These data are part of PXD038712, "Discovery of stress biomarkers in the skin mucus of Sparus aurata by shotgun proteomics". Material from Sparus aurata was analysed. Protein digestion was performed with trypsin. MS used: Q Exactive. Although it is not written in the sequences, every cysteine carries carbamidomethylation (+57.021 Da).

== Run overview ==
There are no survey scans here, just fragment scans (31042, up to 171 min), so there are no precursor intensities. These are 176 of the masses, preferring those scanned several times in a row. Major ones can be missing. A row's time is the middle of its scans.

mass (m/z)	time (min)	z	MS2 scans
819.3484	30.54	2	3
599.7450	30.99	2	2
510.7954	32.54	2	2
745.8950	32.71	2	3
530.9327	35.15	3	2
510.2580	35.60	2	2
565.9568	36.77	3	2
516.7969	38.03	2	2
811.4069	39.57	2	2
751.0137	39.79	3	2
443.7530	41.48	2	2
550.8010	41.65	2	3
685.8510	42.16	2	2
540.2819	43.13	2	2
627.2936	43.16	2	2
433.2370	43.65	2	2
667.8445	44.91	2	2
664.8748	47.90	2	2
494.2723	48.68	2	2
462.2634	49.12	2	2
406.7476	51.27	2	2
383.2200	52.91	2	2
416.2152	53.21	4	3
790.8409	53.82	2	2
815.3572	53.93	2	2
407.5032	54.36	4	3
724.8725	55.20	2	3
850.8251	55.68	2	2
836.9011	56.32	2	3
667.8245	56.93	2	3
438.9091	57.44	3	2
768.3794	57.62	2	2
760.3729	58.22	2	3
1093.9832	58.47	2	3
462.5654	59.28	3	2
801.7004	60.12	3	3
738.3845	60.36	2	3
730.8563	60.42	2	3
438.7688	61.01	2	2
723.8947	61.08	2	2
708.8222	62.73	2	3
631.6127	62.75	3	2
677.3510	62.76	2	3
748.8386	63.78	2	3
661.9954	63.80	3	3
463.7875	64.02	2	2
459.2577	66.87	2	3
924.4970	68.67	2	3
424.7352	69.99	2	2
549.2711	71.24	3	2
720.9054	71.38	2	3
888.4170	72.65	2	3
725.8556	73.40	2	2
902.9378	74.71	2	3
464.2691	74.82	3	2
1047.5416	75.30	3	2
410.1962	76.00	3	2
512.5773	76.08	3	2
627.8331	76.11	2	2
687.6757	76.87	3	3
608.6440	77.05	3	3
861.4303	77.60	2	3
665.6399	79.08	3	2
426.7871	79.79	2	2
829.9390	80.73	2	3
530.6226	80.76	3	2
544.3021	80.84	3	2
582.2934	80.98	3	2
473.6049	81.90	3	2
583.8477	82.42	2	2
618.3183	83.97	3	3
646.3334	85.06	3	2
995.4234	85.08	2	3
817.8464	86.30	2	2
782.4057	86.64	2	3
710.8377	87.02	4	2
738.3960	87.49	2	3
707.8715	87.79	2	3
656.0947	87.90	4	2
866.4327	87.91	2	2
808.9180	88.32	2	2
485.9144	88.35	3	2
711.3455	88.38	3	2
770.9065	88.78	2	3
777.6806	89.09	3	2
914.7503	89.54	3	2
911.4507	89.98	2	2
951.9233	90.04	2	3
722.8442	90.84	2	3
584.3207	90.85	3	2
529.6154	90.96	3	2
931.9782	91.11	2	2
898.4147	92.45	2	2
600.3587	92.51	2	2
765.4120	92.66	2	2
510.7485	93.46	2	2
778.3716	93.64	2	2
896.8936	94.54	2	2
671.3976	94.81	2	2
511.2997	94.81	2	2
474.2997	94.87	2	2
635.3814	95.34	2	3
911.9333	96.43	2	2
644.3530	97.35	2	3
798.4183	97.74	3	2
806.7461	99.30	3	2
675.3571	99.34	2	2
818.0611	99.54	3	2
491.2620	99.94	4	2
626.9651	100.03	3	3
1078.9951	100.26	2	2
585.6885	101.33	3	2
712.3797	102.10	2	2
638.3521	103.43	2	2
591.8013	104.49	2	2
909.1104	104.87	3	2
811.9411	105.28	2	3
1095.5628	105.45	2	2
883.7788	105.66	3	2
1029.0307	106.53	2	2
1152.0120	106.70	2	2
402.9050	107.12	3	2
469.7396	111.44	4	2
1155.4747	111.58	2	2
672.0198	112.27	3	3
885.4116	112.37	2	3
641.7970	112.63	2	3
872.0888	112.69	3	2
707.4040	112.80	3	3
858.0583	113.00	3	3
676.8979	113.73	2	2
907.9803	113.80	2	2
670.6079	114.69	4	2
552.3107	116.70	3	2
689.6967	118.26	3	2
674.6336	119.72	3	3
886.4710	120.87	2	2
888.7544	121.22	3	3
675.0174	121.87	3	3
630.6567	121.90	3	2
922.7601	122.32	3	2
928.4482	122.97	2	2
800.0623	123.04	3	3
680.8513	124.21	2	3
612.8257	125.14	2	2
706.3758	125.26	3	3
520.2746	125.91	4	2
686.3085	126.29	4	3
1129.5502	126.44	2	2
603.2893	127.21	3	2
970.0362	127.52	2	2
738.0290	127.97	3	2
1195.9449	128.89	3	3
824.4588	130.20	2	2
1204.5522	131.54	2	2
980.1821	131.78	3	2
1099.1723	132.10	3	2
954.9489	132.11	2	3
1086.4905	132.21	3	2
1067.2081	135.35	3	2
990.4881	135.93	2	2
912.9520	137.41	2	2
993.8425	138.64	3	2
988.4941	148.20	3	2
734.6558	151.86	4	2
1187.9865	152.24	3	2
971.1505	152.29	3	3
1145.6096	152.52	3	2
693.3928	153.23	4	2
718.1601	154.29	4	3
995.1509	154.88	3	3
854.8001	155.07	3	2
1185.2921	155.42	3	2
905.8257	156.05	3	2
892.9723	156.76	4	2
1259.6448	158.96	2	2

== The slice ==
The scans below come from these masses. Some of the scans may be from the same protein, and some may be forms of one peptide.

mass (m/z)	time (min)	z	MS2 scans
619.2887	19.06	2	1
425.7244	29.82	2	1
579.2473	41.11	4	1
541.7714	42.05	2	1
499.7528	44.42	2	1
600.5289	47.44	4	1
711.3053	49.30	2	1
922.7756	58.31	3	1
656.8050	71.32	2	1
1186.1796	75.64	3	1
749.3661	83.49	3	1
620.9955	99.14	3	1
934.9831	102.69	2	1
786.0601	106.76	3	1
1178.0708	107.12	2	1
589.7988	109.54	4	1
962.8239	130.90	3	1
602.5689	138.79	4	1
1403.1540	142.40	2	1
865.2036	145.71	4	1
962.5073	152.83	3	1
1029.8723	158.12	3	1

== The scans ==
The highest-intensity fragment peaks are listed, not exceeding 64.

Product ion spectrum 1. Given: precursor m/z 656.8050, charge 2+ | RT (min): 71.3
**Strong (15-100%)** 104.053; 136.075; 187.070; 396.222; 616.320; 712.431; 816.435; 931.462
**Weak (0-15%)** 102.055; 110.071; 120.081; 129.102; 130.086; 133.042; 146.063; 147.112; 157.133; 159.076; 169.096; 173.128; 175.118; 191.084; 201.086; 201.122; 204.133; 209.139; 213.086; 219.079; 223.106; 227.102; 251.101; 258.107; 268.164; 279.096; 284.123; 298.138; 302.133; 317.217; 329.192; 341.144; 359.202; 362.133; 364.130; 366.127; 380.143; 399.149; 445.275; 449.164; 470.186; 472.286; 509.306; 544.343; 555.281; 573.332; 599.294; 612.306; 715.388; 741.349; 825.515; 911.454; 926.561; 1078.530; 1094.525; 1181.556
Proposed sequence: MSYDTVPMVNR
Match confidence: confident
Peak labels:
mz,ion
175.118,y1
616.320,y5
715.388,y6
816.435,y7
931.462,y8
1094.525,y9
1181.556,y10
219.079,b2
599.294,y5-17
364.130,b3-18
191.084,a2
173.128,int(TV-28)
201.122,int(TV)
223.106,int(SY-28)
251.101,int(SY)
279.096,int(YD)
362.133,int(YDT-18)
366.127,int(SYD)
380.143,int(YDT)
104.053,immonium M
136.075,immonium Y

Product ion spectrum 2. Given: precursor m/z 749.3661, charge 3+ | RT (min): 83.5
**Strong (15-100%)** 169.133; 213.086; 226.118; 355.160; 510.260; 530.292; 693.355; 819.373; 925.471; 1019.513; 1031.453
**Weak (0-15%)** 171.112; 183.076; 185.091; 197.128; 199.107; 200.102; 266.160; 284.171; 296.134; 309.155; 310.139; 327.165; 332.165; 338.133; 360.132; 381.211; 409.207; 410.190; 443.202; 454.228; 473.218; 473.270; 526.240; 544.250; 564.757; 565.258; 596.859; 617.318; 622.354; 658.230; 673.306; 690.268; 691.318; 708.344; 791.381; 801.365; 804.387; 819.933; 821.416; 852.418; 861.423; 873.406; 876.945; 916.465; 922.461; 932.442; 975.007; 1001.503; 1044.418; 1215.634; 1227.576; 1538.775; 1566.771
Proposed sequence: unidentified

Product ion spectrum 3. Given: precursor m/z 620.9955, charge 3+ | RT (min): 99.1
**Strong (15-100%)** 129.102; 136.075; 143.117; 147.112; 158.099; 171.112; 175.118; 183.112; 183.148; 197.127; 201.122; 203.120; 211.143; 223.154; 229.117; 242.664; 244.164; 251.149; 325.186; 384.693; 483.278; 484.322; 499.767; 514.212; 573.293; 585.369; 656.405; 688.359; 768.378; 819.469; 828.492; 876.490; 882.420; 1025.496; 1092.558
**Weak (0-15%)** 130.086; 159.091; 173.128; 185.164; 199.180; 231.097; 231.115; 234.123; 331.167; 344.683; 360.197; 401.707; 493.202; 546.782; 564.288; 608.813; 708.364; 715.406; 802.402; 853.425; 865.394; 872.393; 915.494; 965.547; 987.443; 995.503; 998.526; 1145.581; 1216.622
Proposed sequence: LSASPTAEDLGYATPIVR
Match confidence: probable
Peak labels:
mz,ion
175.118,y1
484.322,y4
242.664,y4^2+
585.369,y5
656.405,y6
819.469,y7
876.490,y8
201.122,b2
872.393,b9
1216.622,y11-17
608.813,y11-17^2+
183.112,b2-18
173.128,a2
244.164,a3
514.212,int(PTAED)
136.075,immonium Y

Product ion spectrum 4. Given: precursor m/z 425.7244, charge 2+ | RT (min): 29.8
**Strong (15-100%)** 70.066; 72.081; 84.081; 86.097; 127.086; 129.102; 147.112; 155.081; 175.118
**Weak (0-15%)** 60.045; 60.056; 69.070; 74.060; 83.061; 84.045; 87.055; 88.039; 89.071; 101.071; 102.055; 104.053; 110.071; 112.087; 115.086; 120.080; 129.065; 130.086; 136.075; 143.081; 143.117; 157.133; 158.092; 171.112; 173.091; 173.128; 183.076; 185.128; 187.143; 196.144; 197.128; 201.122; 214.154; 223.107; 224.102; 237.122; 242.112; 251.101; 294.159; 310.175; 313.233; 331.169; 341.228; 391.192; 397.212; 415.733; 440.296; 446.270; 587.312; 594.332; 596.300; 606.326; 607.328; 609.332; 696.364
Proposed sequence: GPSYGLTR
Match confidence: confident
Peak labels:
mz,ion
175.118,y1
446.270,y4
609.332,y5
696.364,y6
397.212,y7^2+
155.081,b2
242.112,b3
158.092,y1-17
224.102,b3-18
127.086,a2
143.117,int(GL-28)
171.112,int(GL)
223.107,int(SY-28)
251.101,int(SY)
60.045,immonium S
70.066,immonium P
74.060,immonium T
86.097,immonium L/I
112.087,immonium R-17
136.075,immonium Y

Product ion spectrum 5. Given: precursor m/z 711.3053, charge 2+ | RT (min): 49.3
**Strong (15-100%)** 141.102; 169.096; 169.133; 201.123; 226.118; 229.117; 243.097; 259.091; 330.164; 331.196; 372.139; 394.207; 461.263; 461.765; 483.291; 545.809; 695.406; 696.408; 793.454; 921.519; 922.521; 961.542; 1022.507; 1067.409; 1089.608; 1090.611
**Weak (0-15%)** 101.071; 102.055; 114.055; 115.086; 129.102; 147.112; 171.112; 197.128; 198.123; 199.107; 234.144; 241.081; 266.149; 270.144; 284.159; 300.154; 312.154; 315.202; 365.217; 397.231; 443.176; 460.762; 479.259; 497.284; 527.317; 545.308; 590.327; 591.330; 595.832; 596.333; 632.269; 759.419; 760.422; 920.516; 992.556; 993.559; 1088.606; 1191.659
Proposed sequence: GTPVDELDQCCK
Match confidence: probable
Peak labels:
mz,ion
147.112,y1
1067.409,y8
632.269,y10^2+
129.102,y1-18
101.071,immonium Q
102.055,immonium E

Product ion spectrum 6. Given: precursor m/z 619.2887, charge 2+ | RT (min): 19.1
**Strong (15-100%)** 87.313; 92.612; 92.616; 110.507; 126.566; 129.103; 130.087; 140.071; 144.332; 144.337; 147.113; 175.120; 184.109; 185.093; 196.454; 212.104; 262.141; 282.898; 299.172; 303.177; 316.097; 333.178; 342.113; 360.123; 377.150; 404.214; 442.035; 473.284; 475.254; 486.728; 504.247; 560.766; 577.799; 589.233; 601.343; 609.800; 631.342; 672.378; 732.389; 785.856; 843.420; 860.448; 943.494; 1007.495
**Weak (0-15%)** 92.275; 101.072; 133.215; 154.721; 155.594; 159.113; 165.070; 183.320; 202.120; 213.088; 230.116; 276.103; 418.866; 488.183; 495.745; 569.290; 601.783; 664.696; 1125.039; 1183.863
Proposed sequence: ETM(ox)QTGVAAADK
Match confidence: confident
Peak labels:
mz,ion
147.113,y1
262.141,y2
333.178,y3
404.214,y4
475.254,y5
631.342,y7
732.389,y8
860.448,y9
1007.495,y10
504.247,y10^2+
129.103,y1-18
130.087,y1-17
843.420,y9-17
213.088,b2-18
360.123,b3-18
488.183,b4-18
589.233,b5-18
202.120,int(QT-28)
212.104,int(QT-18)
230.116,int(QT)
276.103,int(M(ox)Q)
299.172,int(GVAA)
377.150,int(TM(ox)Q)
101.072,immonium Q

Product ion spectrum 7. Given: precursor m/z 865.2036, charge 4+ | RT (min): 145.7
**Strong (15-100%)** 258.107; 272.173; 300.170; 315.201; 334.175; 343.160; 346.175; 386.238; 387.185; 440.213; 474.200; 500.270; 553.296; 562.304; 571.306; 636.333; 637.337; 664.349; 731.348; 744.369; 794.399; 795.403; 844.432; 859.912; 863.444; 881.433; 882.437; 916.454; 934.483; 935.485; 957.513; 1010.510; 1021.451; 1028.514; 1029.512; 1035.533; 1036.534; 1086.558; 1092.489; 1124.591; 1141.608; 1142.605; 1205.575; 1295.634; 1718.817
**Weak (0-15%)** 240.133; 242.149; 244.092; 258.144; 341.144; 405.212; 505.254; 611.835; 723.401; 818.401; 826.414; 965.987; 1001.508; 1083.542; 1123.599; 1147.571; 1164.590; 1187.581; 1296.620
Proposed sequence: VSAEIAPDVQIVAYAVLPSETVIAHSADFSTEK
Match confidence: probable
Peak labels:
mz,ion
1021.451,y9
1092.489,y10
1205.575,y11
1718.817,y16
859.912,y16^2+
916.454,y17^2+
965.987,y18^2+
1001.508,y19^2+
258.144,b3
387.185,b4
500.270,b5
571.306,b6
1010.510,b10
1123.599,b11
240.133,b3-18
553.296,b6-18
334.175,int(VAY)
343.160,int(DVQ)
405.212,int(VAYA)
440.213,int(PDVQ)
Another precursor seems to contribute: LSYVALDFEQEMQTAAQSSTLEK, charge 3, m/z 863.75; its peaks: y6 664.349, y8 863.444, y9 934.483, y10 1035.533

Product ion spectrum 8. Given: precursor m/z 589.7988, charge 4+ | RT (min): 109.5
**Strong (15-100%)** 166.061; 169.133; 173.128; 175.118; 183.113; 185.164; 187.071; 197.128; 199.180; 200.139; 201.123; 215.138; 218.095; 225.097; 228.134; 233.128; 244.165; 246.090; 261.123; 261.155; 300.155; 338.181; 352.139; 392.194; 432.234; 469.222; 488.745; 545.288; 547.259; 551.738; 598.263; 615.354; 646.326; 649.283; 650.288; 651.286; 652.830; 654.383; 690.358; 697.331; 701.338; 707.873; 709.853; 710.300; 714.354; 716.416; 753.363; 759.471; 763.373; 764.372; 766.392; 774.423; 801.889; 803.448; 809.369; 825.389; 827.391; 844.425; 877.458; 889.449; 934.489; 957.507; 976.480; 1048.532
Proposed sequence: SHLMEVQLNGGTISDKVDWAR
Match confidence: confident
Peak labels:
mz,ion
175.118,y1
432.234,y3
547.259,y4
646.326,y5
774.423,y6
889.449,y7
976.480,y8
488.745,y8^2+
545.288,y9^2+
652.830,y12^2+
709.853,y13^2+
766.392,y14^2+
225.097,b2
338.181,b3
469.222,b4
598.263,b5
697.331,b6
825.389,b7
701.338,y13-17^2+

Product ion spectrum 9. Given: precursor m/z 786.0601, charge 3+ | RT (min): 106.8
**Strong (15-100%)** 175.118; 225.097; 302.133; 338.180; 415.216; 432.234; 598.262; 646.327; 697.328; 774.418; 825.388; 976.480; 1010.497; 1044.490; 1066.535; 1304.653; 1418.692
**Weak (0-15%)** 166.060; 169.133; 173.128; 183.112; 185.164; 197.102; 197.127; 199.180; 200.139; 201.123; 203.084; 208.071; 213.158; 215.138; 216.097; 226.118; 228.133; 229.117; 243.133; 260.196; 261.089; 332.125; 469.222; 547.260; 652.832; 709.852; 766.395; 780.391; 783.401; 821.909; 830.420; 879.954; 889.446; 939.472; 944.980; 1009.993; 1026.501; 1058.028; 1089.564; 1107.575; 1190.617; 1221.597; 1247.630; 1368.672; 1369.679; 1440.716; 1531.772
The same neutral mass as scan 8, at another charge, but 3 min earlier. Recurring here: that scan's y4, y5, y6, y7, y8, y12^2+, y13^2+ and y14^2+.
Proposed sequence: SHLMEVQLNGGTISDKVDWAR
Match confidence: confident
Peak labels:
mz,ion
175.118,y1
432.234,y3
547.260,y4
646.327,y5
774.418,y6
889.446,y7
976.480,y8
1089.564,y9
1190.617,y10
1247.630,y11
1304.653,y12
652.832,y12^2+
1418.692,y13
709.852,y13^2+
1531.772,y14
766.395,y14^2+
830.420,y15^2+
879.954,y16^2+
1009.993,y18^2+
1066.535,y19^2+
225.097,b2
338.180,b3
469.222,b4
598.262,b5
697.328,b6
825.388,b7
821.909,y15-17^2+
1058.028,y19-17^2+
197.102,a2
780.391,parent-17^3+
173.128,int(IS-28)
183.112,int(IS-18)
197.127,int(TI-18)
200.139,int(VQ-28)
201.123,int(IS)
215.138,int(TI)
216.097,int(GGT)
228.133,int(VQ)
229.117,int(EV)
261.089,int(ME)
1010.497,y18^2+ isotope

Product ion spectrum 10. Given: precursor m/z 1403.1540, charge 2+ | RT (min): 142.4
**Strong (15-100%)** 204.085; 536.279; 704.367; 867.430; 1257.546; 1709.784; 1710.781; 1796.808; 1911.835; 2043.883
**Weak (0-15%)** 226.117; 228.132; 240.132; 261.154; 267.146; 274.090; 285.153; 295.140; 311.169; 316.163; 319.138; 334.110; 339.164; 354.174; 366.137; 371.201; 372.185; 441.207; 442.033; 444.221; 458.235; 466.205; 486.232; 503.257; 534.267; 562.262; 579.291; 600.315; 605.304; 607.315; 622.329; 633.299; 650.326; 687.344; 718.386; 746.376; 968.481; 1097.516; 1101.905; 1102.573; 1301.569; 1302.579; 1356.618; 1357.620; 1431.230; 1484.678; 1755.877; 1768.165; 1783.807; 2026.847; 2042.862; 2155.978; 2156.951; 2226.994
Proposed sequence: FFGNLAIMDSPQQVCETYPAFQNK
Match confidence: confident
Peak labels:
mz,ion
261.154,y2
536.279,y4
607.315,y5
704.367,y6
867.430,y7
968.481,y8
1097.516,y9
1257.546,y10
1356.618,y11
1484.678,y12
1709.784,y14
1796.808,y15
1911.835,y16
2042.862,y17
2155.978,y18
2226.994,y19
295.140,b2
466.205,b4
579.291,b5
650.326,b6
371.201,y3-18
372.185,y3-17
687.344,y6-17
562.262,b5-17
633.299,b6-17
746.376,b7-17
267.146,a2
622.329,a6
226.117,int(PQ)
228.132,int(NL)
285.153,int(GNL)
316.163,int(PAF)
319.138,int(FGN)
354.174,int(PQQ)
441.207,int(SPQQ)
444.221,int(PAFQ)
1357.620,y11 isotope
1710.781,y14 isotope

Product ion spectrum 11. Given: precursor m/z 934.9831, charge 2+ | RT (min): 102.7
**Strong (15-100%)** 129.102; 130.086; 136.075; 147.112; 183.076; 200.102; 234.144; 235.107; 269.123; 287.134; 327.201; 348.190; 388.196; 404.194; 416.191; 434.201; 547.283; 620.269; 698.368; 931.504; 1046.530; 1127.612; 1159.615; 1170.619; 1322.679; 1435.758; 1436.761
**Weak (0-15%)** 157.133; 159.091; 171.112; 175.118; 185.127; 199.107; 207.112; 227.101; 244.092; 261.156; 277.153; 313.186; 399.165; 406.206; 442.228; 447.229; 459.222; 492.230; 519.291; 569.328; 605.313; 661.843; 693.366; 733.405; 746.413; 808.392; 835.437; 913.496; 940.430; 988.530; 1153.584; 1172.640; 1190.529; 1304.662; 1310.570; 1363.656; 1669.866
Proposed sequence: AQSFIYIDPTKIEESK
Match confidence: confident
Peak labels:
mz,ion
147.112,y1
234.144,y2
492.230,y4
605.313,y5
733.405,y6
931.504,y8
1046.530,y9
1159.615,y10
1322.679,y11
661.843,y11^2+
1435.758,y12
1669.866,y14
835.437,y14^2+
200.102,b2
287.134,b3
434.201,b4
547.283,b5
129.102,y1-18
130.086,y1-17
913.496,y8-18
1304.662,y11-18
183.076,b2-17
269.123,b3-18
416.191,b4-18
406.206,a4
519.291,a5
171.112,int(PT-28)
199.107,int(PT)
207.112,int(SF-28)
235.107,int(SF)
277.153,int(IY)
327.201,int(PTK)
348.190,int(SFI)
442.228,int(DPTK)
569.328,int(PTKIE)
698.368,int(PTKIEE)
136.075,immonium Y
1436.761,y12 isotope

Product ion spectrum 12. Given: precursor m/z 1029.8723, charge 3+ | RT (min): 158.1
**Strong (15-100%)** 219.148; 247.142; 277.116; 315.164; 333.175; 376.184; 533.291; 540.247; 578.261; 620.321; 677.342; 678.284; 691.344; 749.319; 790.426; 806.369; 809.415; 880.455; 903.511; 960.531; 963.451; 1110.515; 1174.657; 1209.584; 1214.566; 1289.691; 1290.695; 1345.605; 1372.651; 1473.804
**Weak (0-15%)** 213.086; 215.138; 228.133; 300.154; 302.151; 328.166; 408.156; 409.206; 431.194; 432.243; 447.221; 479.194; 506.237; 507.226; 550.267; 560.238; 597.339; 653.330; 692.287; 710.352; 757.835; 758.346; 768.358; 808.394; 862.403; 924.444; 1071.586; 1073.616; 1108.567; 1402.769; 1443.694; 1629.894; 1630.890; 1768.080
Proposed sequence: VFEMALDPDPVMIGVALDTLGLLGSTVEGK
Match confidence: confident
Peak labels:
mz,ion
333.175,y3
432.243,y4
533.291,y5
620.321,y6
677.342,y7
790.426,y8
903.511,y9
960.531,y10
1073.616,y11
1174.657,y12
1289.691,y13
1402.769,y14
1473.804,y15
1629.894,y17
247.142,b2
376.184,b3
507.226,b4
578.261,b5
691.344,b6
806.369,b7
1214.566,b11
1345.605,b12
315.164,y3-18
302.151,y6-17^2+
219.148,a2
550.267,a5
213.086,int(DP)
215.138,int(TL)
228.133,int(GVA)
277.116,int(FE)
300.154,int(ALD)
328.166,int(PVM)
408.156,int(FEM)
409.206,int(PDPV)
431.194,int(MALD)
479.194,int(FEMA)
540.247,int(PDPVM)
597.339,int(PVMIGV)
653.330,int(PDPVMI)
1290.695,y13 isotope
1630.890,y17 isotope

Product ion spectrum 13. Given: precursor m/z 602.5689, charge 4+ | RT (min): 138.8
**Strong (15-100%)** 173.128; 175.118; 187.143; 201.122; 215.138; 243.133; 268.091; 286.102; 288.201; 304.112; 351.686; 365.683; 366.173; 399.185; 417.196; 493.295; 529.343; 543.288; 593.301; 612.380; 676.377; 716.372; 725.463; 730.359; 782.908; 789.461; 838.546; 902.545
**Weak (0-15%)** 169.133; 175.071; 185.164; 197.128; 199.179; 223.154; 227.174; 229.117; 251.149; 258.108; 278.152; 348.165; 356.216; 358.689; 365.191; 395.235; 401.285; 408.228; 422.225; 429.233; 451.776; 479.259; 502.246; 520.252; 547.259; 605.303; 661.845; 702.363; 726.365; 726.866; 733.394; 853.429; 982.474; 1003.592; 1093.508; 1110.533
Proposed sequence: DIHINHLLEIVQEHPVQNMK
Match confidence: confident
Peak labels:
mz,ion
278.152,y2
520.252,y4
716.372,y6
358.689,y6^2+
853.429,y7
982.474,y8
1110.533,y9
605.303,y10^2+
661.845,y11^2+
726.365,y12^2+
782.908,y13^2+
229.117,b2
366.173,b3
479.259,b4
593.301,b5
730.359,b6
365.683,b6^2+
422.225,b7^2+
543.288,b9^2+
1093.508,y9-17
547.259,y9-17^2+
348.165,b3-18
201.122,a2
702.363,a6
356.216,int(LLE)
365.191,int(HIN)
502.246,int(HINH)
726.866,y12^2+ isotope

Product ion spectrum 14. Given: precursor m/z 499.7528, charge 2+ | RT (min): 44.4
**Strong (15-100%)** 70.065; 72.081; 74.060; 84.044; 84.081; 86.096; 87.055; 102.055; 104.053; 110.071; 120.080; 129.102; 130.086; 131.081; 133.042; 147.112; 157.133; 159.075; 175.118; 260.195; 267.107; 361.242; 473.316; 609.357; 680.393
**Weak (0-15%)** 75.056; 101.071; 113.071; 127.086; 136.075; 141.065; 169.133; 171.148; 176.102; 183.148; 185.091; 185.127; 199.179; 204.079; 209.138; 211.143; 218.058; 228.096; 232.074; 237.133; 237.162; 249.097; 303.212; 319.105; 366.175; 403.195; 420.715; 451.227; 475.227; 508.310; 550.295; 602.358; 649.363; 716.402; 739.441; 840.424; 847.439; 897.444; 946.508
Proposed sequence: TGCATFTLK
Match confidence: confident
Peak labels:
mz,ion
147.112,y1
260.195,y2
361.242,y3
508.310,y4
609.357,y5
680.393,y6
840.424,y7
420.715,y7^2+
897.444,y8
159.075,b2
319.105,b3
129.102,y1-18
130.086,y1-17
141.065,b2-18
74.060,a1
131.081,a2
84.081,immonium K-17
86.096,immonium L/I
120.080,immonium F
133.042,immonium C(cam)
Another precursor seems to contribute: AIEHVVMNEGLKR, charge 3, m/z 499.27; its peaks: y1 175.118, b2 185.127, y2 303.212, b4 451.227, y4 473.316, b5 550.295, y5 602.358, b6 649.363, y6 716.402, y7 847.439, y8 946.508

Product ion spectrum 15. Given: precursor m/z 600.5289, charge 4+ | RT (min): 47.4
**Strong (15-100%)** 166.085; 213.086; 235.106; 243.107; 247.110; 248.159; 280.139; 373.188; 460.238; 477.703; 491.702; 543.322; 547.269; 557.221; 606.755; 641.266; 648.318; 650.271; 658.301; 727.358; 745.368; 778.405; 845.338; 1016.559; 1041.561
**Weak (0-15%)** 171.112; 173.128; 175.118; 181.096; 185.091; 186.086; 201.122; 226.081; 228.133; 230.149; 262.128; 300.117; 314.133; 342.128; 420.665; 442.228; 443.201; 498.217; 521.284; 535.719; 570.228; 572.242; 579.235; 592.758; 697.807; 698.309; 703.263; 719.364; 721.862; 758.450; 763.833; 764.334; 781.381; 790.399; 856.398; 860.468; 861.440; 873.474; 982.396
Proposed sequence: AAHYETGDHMVSLNQPTSPDTK
Match confidence: confident
Peak labels:
mz,ion
248.159,y2
460.238,y4
547.269,y5
648.318,y6
745.368,y7
373.188,y7^2+
280.139,b3
443.201,b4
572.242,b5
845.338,b8
982.396,b9
491.702,b9^2+
557.221,b10^2+
606.755,b11^2+
650.271,b12^2+
763.833,b14^2+
230.149,y2-18
442.228,y4-18
727.358,y7-18
856.398,y8-17
262.128,b3-18
641.266,b12-18^2+
697.807,b13-18^2+
173.128,int(SL-28)
185.091,int(SP)
201.122,int(SL)
213.086,int(PD)
228.133,int(LN)
243.107,int(NQ)
300.117,int(SPD)
314.133,int(PDT)
498.217,int(PTSPD)
698.309,b13-18^2+ isotope
764.334,b14^2+ isotope

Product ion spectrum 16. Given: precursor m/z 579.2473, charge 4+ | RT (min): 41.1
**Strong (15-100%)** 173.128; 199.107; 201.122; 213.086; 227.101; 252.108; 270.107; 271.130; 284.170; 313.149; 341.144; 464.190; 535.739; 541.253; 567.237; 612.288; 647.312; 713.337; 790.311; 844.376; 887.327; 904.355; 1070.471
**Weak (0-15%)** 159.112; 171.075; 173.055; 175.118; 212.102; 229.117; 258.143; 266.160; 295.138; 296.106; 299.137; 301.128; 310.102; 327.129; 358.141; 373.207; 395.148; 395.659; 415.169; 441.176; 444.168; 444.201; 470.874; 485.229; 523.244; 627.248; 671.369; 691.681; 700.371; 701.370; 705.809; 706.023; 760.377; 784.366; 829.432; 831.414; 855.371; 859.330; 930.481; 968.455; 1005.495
Proposed sequence: YYHNPDNPN(deam)GAPEMTAPCHK
Match confidence: probable
Peak labels:
mz,ion
284.170,y2
444.201,y3
541.253,y4
271.130,y4^2+
612.288,y5
713.337,y6
844.376,y7
1070.471,y9
535.739,y9^2+
705.809,y13^2+
470.874,y13^3+
327.129,b2
464.190,b3
790.311,b6
395.659,b6^2+
904.355,b7
266.160,y2-18
523.244,y4-18
887.327,b7-17
444.168,b7-17^2+
299.137,a2
173.055,int(N(deam)G)
199.107,int(PE-28)
212.102,int(NP)
213.086,int(PD)
227.101,int(PE)
252.108,int(HN)
270.107,int(PN(deam)G)
301.128,int(YH)
341.144,int(PN(deam)GA)
358.141,int(PEM)
395.148,int(PCH)
415.169,int(YHN)
567.237,int(PN(deam)GAPE)

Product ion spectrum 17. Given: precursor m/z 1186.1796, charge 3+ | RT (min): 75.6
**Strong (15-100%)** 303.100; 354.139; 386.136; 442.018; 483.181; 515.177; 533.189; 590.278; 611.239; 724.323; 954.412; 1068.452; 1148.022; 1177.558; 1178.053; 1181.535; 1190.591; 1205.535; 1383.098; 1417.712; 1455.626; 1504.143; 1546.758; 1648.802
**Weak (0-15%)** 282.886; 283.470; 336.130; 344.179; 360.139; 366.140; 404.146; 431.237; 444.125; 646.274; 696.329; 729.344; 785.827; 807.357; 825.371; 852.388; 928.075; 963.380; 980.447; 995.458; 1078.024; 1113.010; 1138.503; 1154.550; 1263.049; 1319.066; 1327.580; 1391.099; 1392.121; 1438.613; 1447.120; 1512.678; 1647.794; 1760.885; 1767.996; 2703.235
Proposed sequence: no confident match

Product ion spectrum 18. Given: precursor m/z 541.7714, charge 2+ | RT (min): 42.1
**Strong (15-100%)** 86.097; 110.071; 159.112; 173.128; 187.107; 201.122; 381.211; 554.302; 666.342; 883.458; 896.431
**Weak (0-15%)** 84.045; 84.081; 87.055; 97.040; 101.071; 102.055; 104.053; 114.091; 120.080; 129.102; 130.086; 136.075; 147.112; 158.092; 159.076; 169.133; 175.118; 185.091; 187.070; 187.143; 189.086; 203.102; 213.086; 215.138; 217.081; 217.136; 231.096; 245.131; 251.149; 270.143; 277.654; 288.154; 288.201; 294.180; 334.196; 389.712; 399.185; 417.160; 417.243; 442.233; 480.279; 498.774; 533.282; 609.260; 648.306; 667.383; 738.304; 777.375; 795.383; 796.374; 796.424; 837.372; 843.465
Proposed sequence: SVTEGEVSFK
Match confidence: confident
Peak labels:
mz,ion
147.112,y1
294.180,y2
381.211,y3
480.279,y4
666.342,y6
795.383,y7
896.431,y8
187.107,b2
288.154,b3
129.102,y1-18
130.086,y1-17
777.375,y7-18
270.143,b3-18
399.185,b4-18
159.112,a2
417.160,int(TEGE)
84.045,immonium E-18
84.081,immonium K-17
102.055,immonium E
120.080,immonium F
Another precursor seems to contribute: SLSELHELR, charge 2, m/z 542.29; its peaks: y1 175.118, b2 201.122, y2 288.201, y3 417.243, y4 554.302, y5 667.383, b7 796.374, y6 796.424, y7 883.458

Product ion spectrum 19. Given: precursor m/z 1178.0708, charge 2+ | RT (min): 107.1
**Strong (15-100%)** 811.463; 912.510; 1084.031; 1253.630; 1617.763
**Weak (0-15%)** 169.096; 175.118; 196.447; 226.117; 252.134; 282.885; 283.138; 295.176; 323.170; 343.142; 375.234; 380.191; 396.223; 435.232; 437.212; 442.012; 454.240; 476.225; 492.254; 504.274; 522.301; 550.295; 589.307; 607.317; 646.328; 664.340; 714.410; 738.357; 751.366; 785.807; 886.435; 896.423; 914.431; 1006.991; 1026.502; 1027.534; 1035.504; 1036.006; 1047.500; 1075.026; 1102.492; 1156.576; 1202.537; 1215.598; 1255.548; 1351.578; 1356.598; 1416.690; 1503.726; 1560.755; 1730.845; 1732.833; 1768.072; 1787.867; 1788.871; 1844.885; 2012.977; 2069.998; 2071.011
Proposed sequence: GMPGPAGGLGGSYPEDTPPIETVR
Match confidence: confident
Peak labels:
mz,ion
175.118,y1
375.234,y3
504.274,y4
714.410,y6
811.463,y7
912.510,y8
1027.534,y9
1156.576,y10
1253.630,y11
1416.690,y12
1503.726,y13
1560.755,y14
1617.763,y15
1730.845,y16
1787.867,y17
1844.885,y18
2012.977,y20
1006.991,y20^2+
2069.998,y21
1035.504,y21^2+
1084.031,y22^2+
343.142,b4
738.357,b9
1102.492,b13
914.431,y18-17^2+
1026.502,y21-18^2+
1075.026,y22-18^2+
169.096,int(PA)
226.117,int(GPA)
252.134,int(PGP)
283.138,int(GPAG)
323.170,int(PGPA)
380.191,int(PGPAG)
396.223,int(PAGGL)
437.212,int(PGPAGG)
1036.006,y21^2+ isotope
1788.871,y17 isotope
2071.011,y21 isotope

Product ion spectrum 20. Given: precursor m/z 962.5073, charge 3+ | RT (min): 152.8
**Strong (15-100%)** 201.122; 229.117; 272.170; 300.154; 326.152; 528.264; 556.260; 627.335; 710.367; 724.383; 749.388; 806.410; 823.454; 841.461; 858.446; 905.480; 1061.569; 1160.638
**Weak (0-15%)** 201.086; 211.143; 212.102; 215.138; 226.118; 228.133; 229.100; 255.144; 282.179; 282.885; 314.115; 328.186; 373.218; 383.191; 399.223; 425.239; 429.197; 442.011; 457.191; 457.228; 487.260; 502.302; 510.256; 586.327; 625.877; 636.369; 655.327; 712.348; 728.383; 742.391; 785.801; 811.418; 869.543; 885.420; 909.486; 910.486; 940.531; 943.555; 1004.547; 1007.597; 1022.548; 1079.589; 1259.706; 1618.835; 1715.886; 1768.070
Proposed sequence: EVVEAVTIVETPPMMVVGVVGYVNTPR
Match confidence: confident
Peak labels:
mz,ion
272.170,y2
373.218,y3
487.260,y4
586.327,y5
749.388,y6
806.410,y7
905.480,y8
1004.547,y9
1061.569,y10
1160.638,y11
1259.706,y12
1618.835,y15
1715.886,y16
858.446,y16^2+
229.117,b2
328.186,b3
457.228,b4
528.264,b5
627.335,b6
728.383,b7
841.461,b8
940.531,b9
255.144,y2-17
510.256,b5-18
710.367,b7-18
823.454,b8-18
201.122,a2
201.086,int(EA)
215.138,int(TI)
229.100,int(PM)
300.154,int(VEA)
326.152,int(PPM)
399.223,int(VVEA)
457.191,int(PPMM)
556.260,int(PPMMV)
655.327,int(PPMMVV)

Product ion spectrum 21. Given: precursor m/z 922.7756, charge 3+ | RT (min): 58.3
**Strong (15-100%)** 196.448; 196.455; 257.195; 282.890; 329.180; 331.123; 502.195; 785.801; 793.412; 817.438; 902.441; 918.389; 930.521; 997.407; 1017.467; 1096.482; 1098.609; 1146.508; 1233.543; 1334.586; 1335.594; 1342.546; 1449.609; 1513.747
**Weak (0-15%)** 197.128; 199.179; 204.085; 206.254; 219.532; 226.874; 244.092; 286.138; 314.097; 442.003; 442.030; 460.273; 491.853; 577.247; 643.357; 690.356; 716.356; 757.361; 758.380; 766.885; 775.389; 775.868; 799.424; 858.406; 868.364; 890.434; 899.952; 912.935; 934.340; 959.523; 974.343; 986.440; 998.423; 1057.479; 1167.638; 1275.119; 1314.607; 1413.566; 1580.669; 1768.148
Proposed sequence: KKPSSSTTLPASMDTSEDPDTEEALK at M+1
Match confidence: confident
Peak labels:
mz,ion
460.273,y4
690.356,y6
902.441,y8
1017.467,y9
1146.508,y10
1233.543,y11
1334.586,y12
1449.609,y13
918.389,y17^2+
257.195,b2
817.438,b8
930.521,b9
1098.609,b11
716.356,b14^2+
766.885,b15^2+
799.424,b8-18
1167.638,b12-18
502.195,int(PASMD)
1335.594,y12 isotope

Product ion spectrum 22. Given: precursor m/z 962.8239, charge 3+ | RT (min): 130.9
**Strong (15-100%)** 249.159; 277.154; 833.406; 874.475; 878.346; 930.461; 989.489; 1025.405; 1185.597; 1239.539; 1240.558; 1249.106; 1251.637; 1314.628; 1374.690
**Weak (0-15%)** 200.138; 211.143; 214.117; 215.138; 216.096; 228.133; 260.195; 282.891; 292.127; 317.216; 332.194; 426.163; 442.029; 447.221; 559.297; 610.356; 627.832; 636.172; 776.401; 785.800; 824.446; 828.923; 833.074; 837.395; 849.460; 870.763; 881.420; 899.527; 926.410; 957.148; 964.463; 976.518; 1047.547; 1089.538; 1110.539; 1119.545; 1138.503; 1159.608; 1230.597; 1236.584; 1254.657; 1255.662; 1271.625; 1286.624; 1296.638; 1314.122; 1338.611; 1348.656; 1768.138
Proposed sequence: YILPYPPDRDDRGDAHTVFQNVGLK
Match confidence: probable
Peak labels:
mz,ion
260.195,y2
317.216,y3
828.923,y15^2+
1249.106,y22^2+
833.074,y22^3+
870.763,y23^3+
277.154,b2
1230.597,b10
837.395,b14^2+
1314.122,b23^2+
1110.539,y20-17^2+
1296.638,y23-18^2+
249.159,a2
957.148,parent-17^3+
833.406,y22^3+ isotope
1314.628,b23^2+ isotope

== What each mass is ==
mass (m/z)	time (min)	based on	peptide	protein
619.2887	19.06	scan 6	ETM(ox)QTGVAAADK	HMBS
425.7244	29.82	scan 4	GPSYGLTR	TAGLN
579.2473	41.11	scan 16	YYHNPDNPN(deam)GAPEMTAPCHK	Alpha-2-macroglobulin bait region domain-containing protein (A0A671UBV1)
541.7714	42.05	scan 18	SVTEGEVSFK	Alpha-2-macroglobulin bait region domain-containing protein (A0A671UBV1)
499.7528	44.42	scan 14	TGCATFTLK	Alpha-2-macroglobulin bait region domain-containing protein (A0A671UBV1)
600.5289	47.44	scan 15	AAHYETGDHMVSLNQPTSPDTK	a variant or close relative of Alpha-2-macroglobulin bait region domain-containing protein (A0A671UBV1)
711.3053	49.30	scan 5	GTPVDELDQCCK	a variant or close relative of Phospholipase A2 (A0A671XF29)
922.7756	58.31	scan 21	KKPSSSTTLPASMDTSEDPDTEEALK at M+1	STRN
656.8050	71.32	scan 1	MSYDTVPMVNR	Alpha-2-macroglobulin bait region domain-containing protein (A0A671UBV1)
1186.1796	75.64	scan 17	unassigned	-
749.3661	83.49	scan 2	unassigned	-
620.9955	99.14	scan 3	LSASPTAEDLGYATPIVR	Alpha-2-macroglobulin bait region domain-containing protein (A0A671UBV1)
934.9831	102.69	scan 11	AQSFIYIDPTKIEESK	Alpha-2-macroglobulin bait region domain-containing protein (A0A671UBV1)
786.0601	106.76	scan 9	SHLMEVQLNGGTISDKVDWAR	RPL3
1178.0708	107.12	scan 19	GMPGPAGGLGGSYPEDTPPIETVR	Alpha-2-macroglobulin bait region domain-containing protein (A0A671UBV1)
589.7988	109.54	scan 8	SHLMEVQLNGGTISDKVDWAR	RPL3
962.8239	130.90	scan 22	YILPYPPDRDDRGDAHTVFQNVGLK	Alpha-2-macroglobulin bait region domain-containing protein (A0A671UBV1)
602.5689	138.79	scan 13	DIHINHLLEIVQEHPVQNMK	Alpha-2-macroglobulin bait region domain-containing protein (A0A671UBV1)
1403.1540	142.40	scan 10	FFGNLAIMDSPQQVCETYPAFQNK	PSMD5
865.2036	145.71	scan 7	VSAEIAPDVQIVAYAVLPSETVIAHSADFSTEK	Alpha-2-macroglobulin bait region domain-containing protein (A0A671UBV1)
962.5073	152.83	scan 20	EVVEAVTIVETPPMMVVGVVGYVNTPR	RPL3
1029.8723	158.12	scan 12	VFEMALDPDPVMIGVALDTLGLLGSTVEGK	PSMD5

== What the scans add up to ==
- Scans 1, 3, 7, 11, 13, 14, 15, 16, 18, 19 and 22: 11 peptides of Alpha-2-macroglobulin bait region domain-containing protein (LOC115568978, A0A671UBV1) or of its close relatives.
- Scans 8, 9 and 20: 2 peptides of Large ribosomal subunit protein uL3 (RPL3, A0A671X145). These scans cover residues 83-109 and 190-210 of its 415 residues.
- Scans 10 and 12: 2 peptides of 26S proteasome non-ATPase regulatory subunit 5 (PSMD5, A0A671W8D0). These scans cover residues 281-334 of its 509 residues.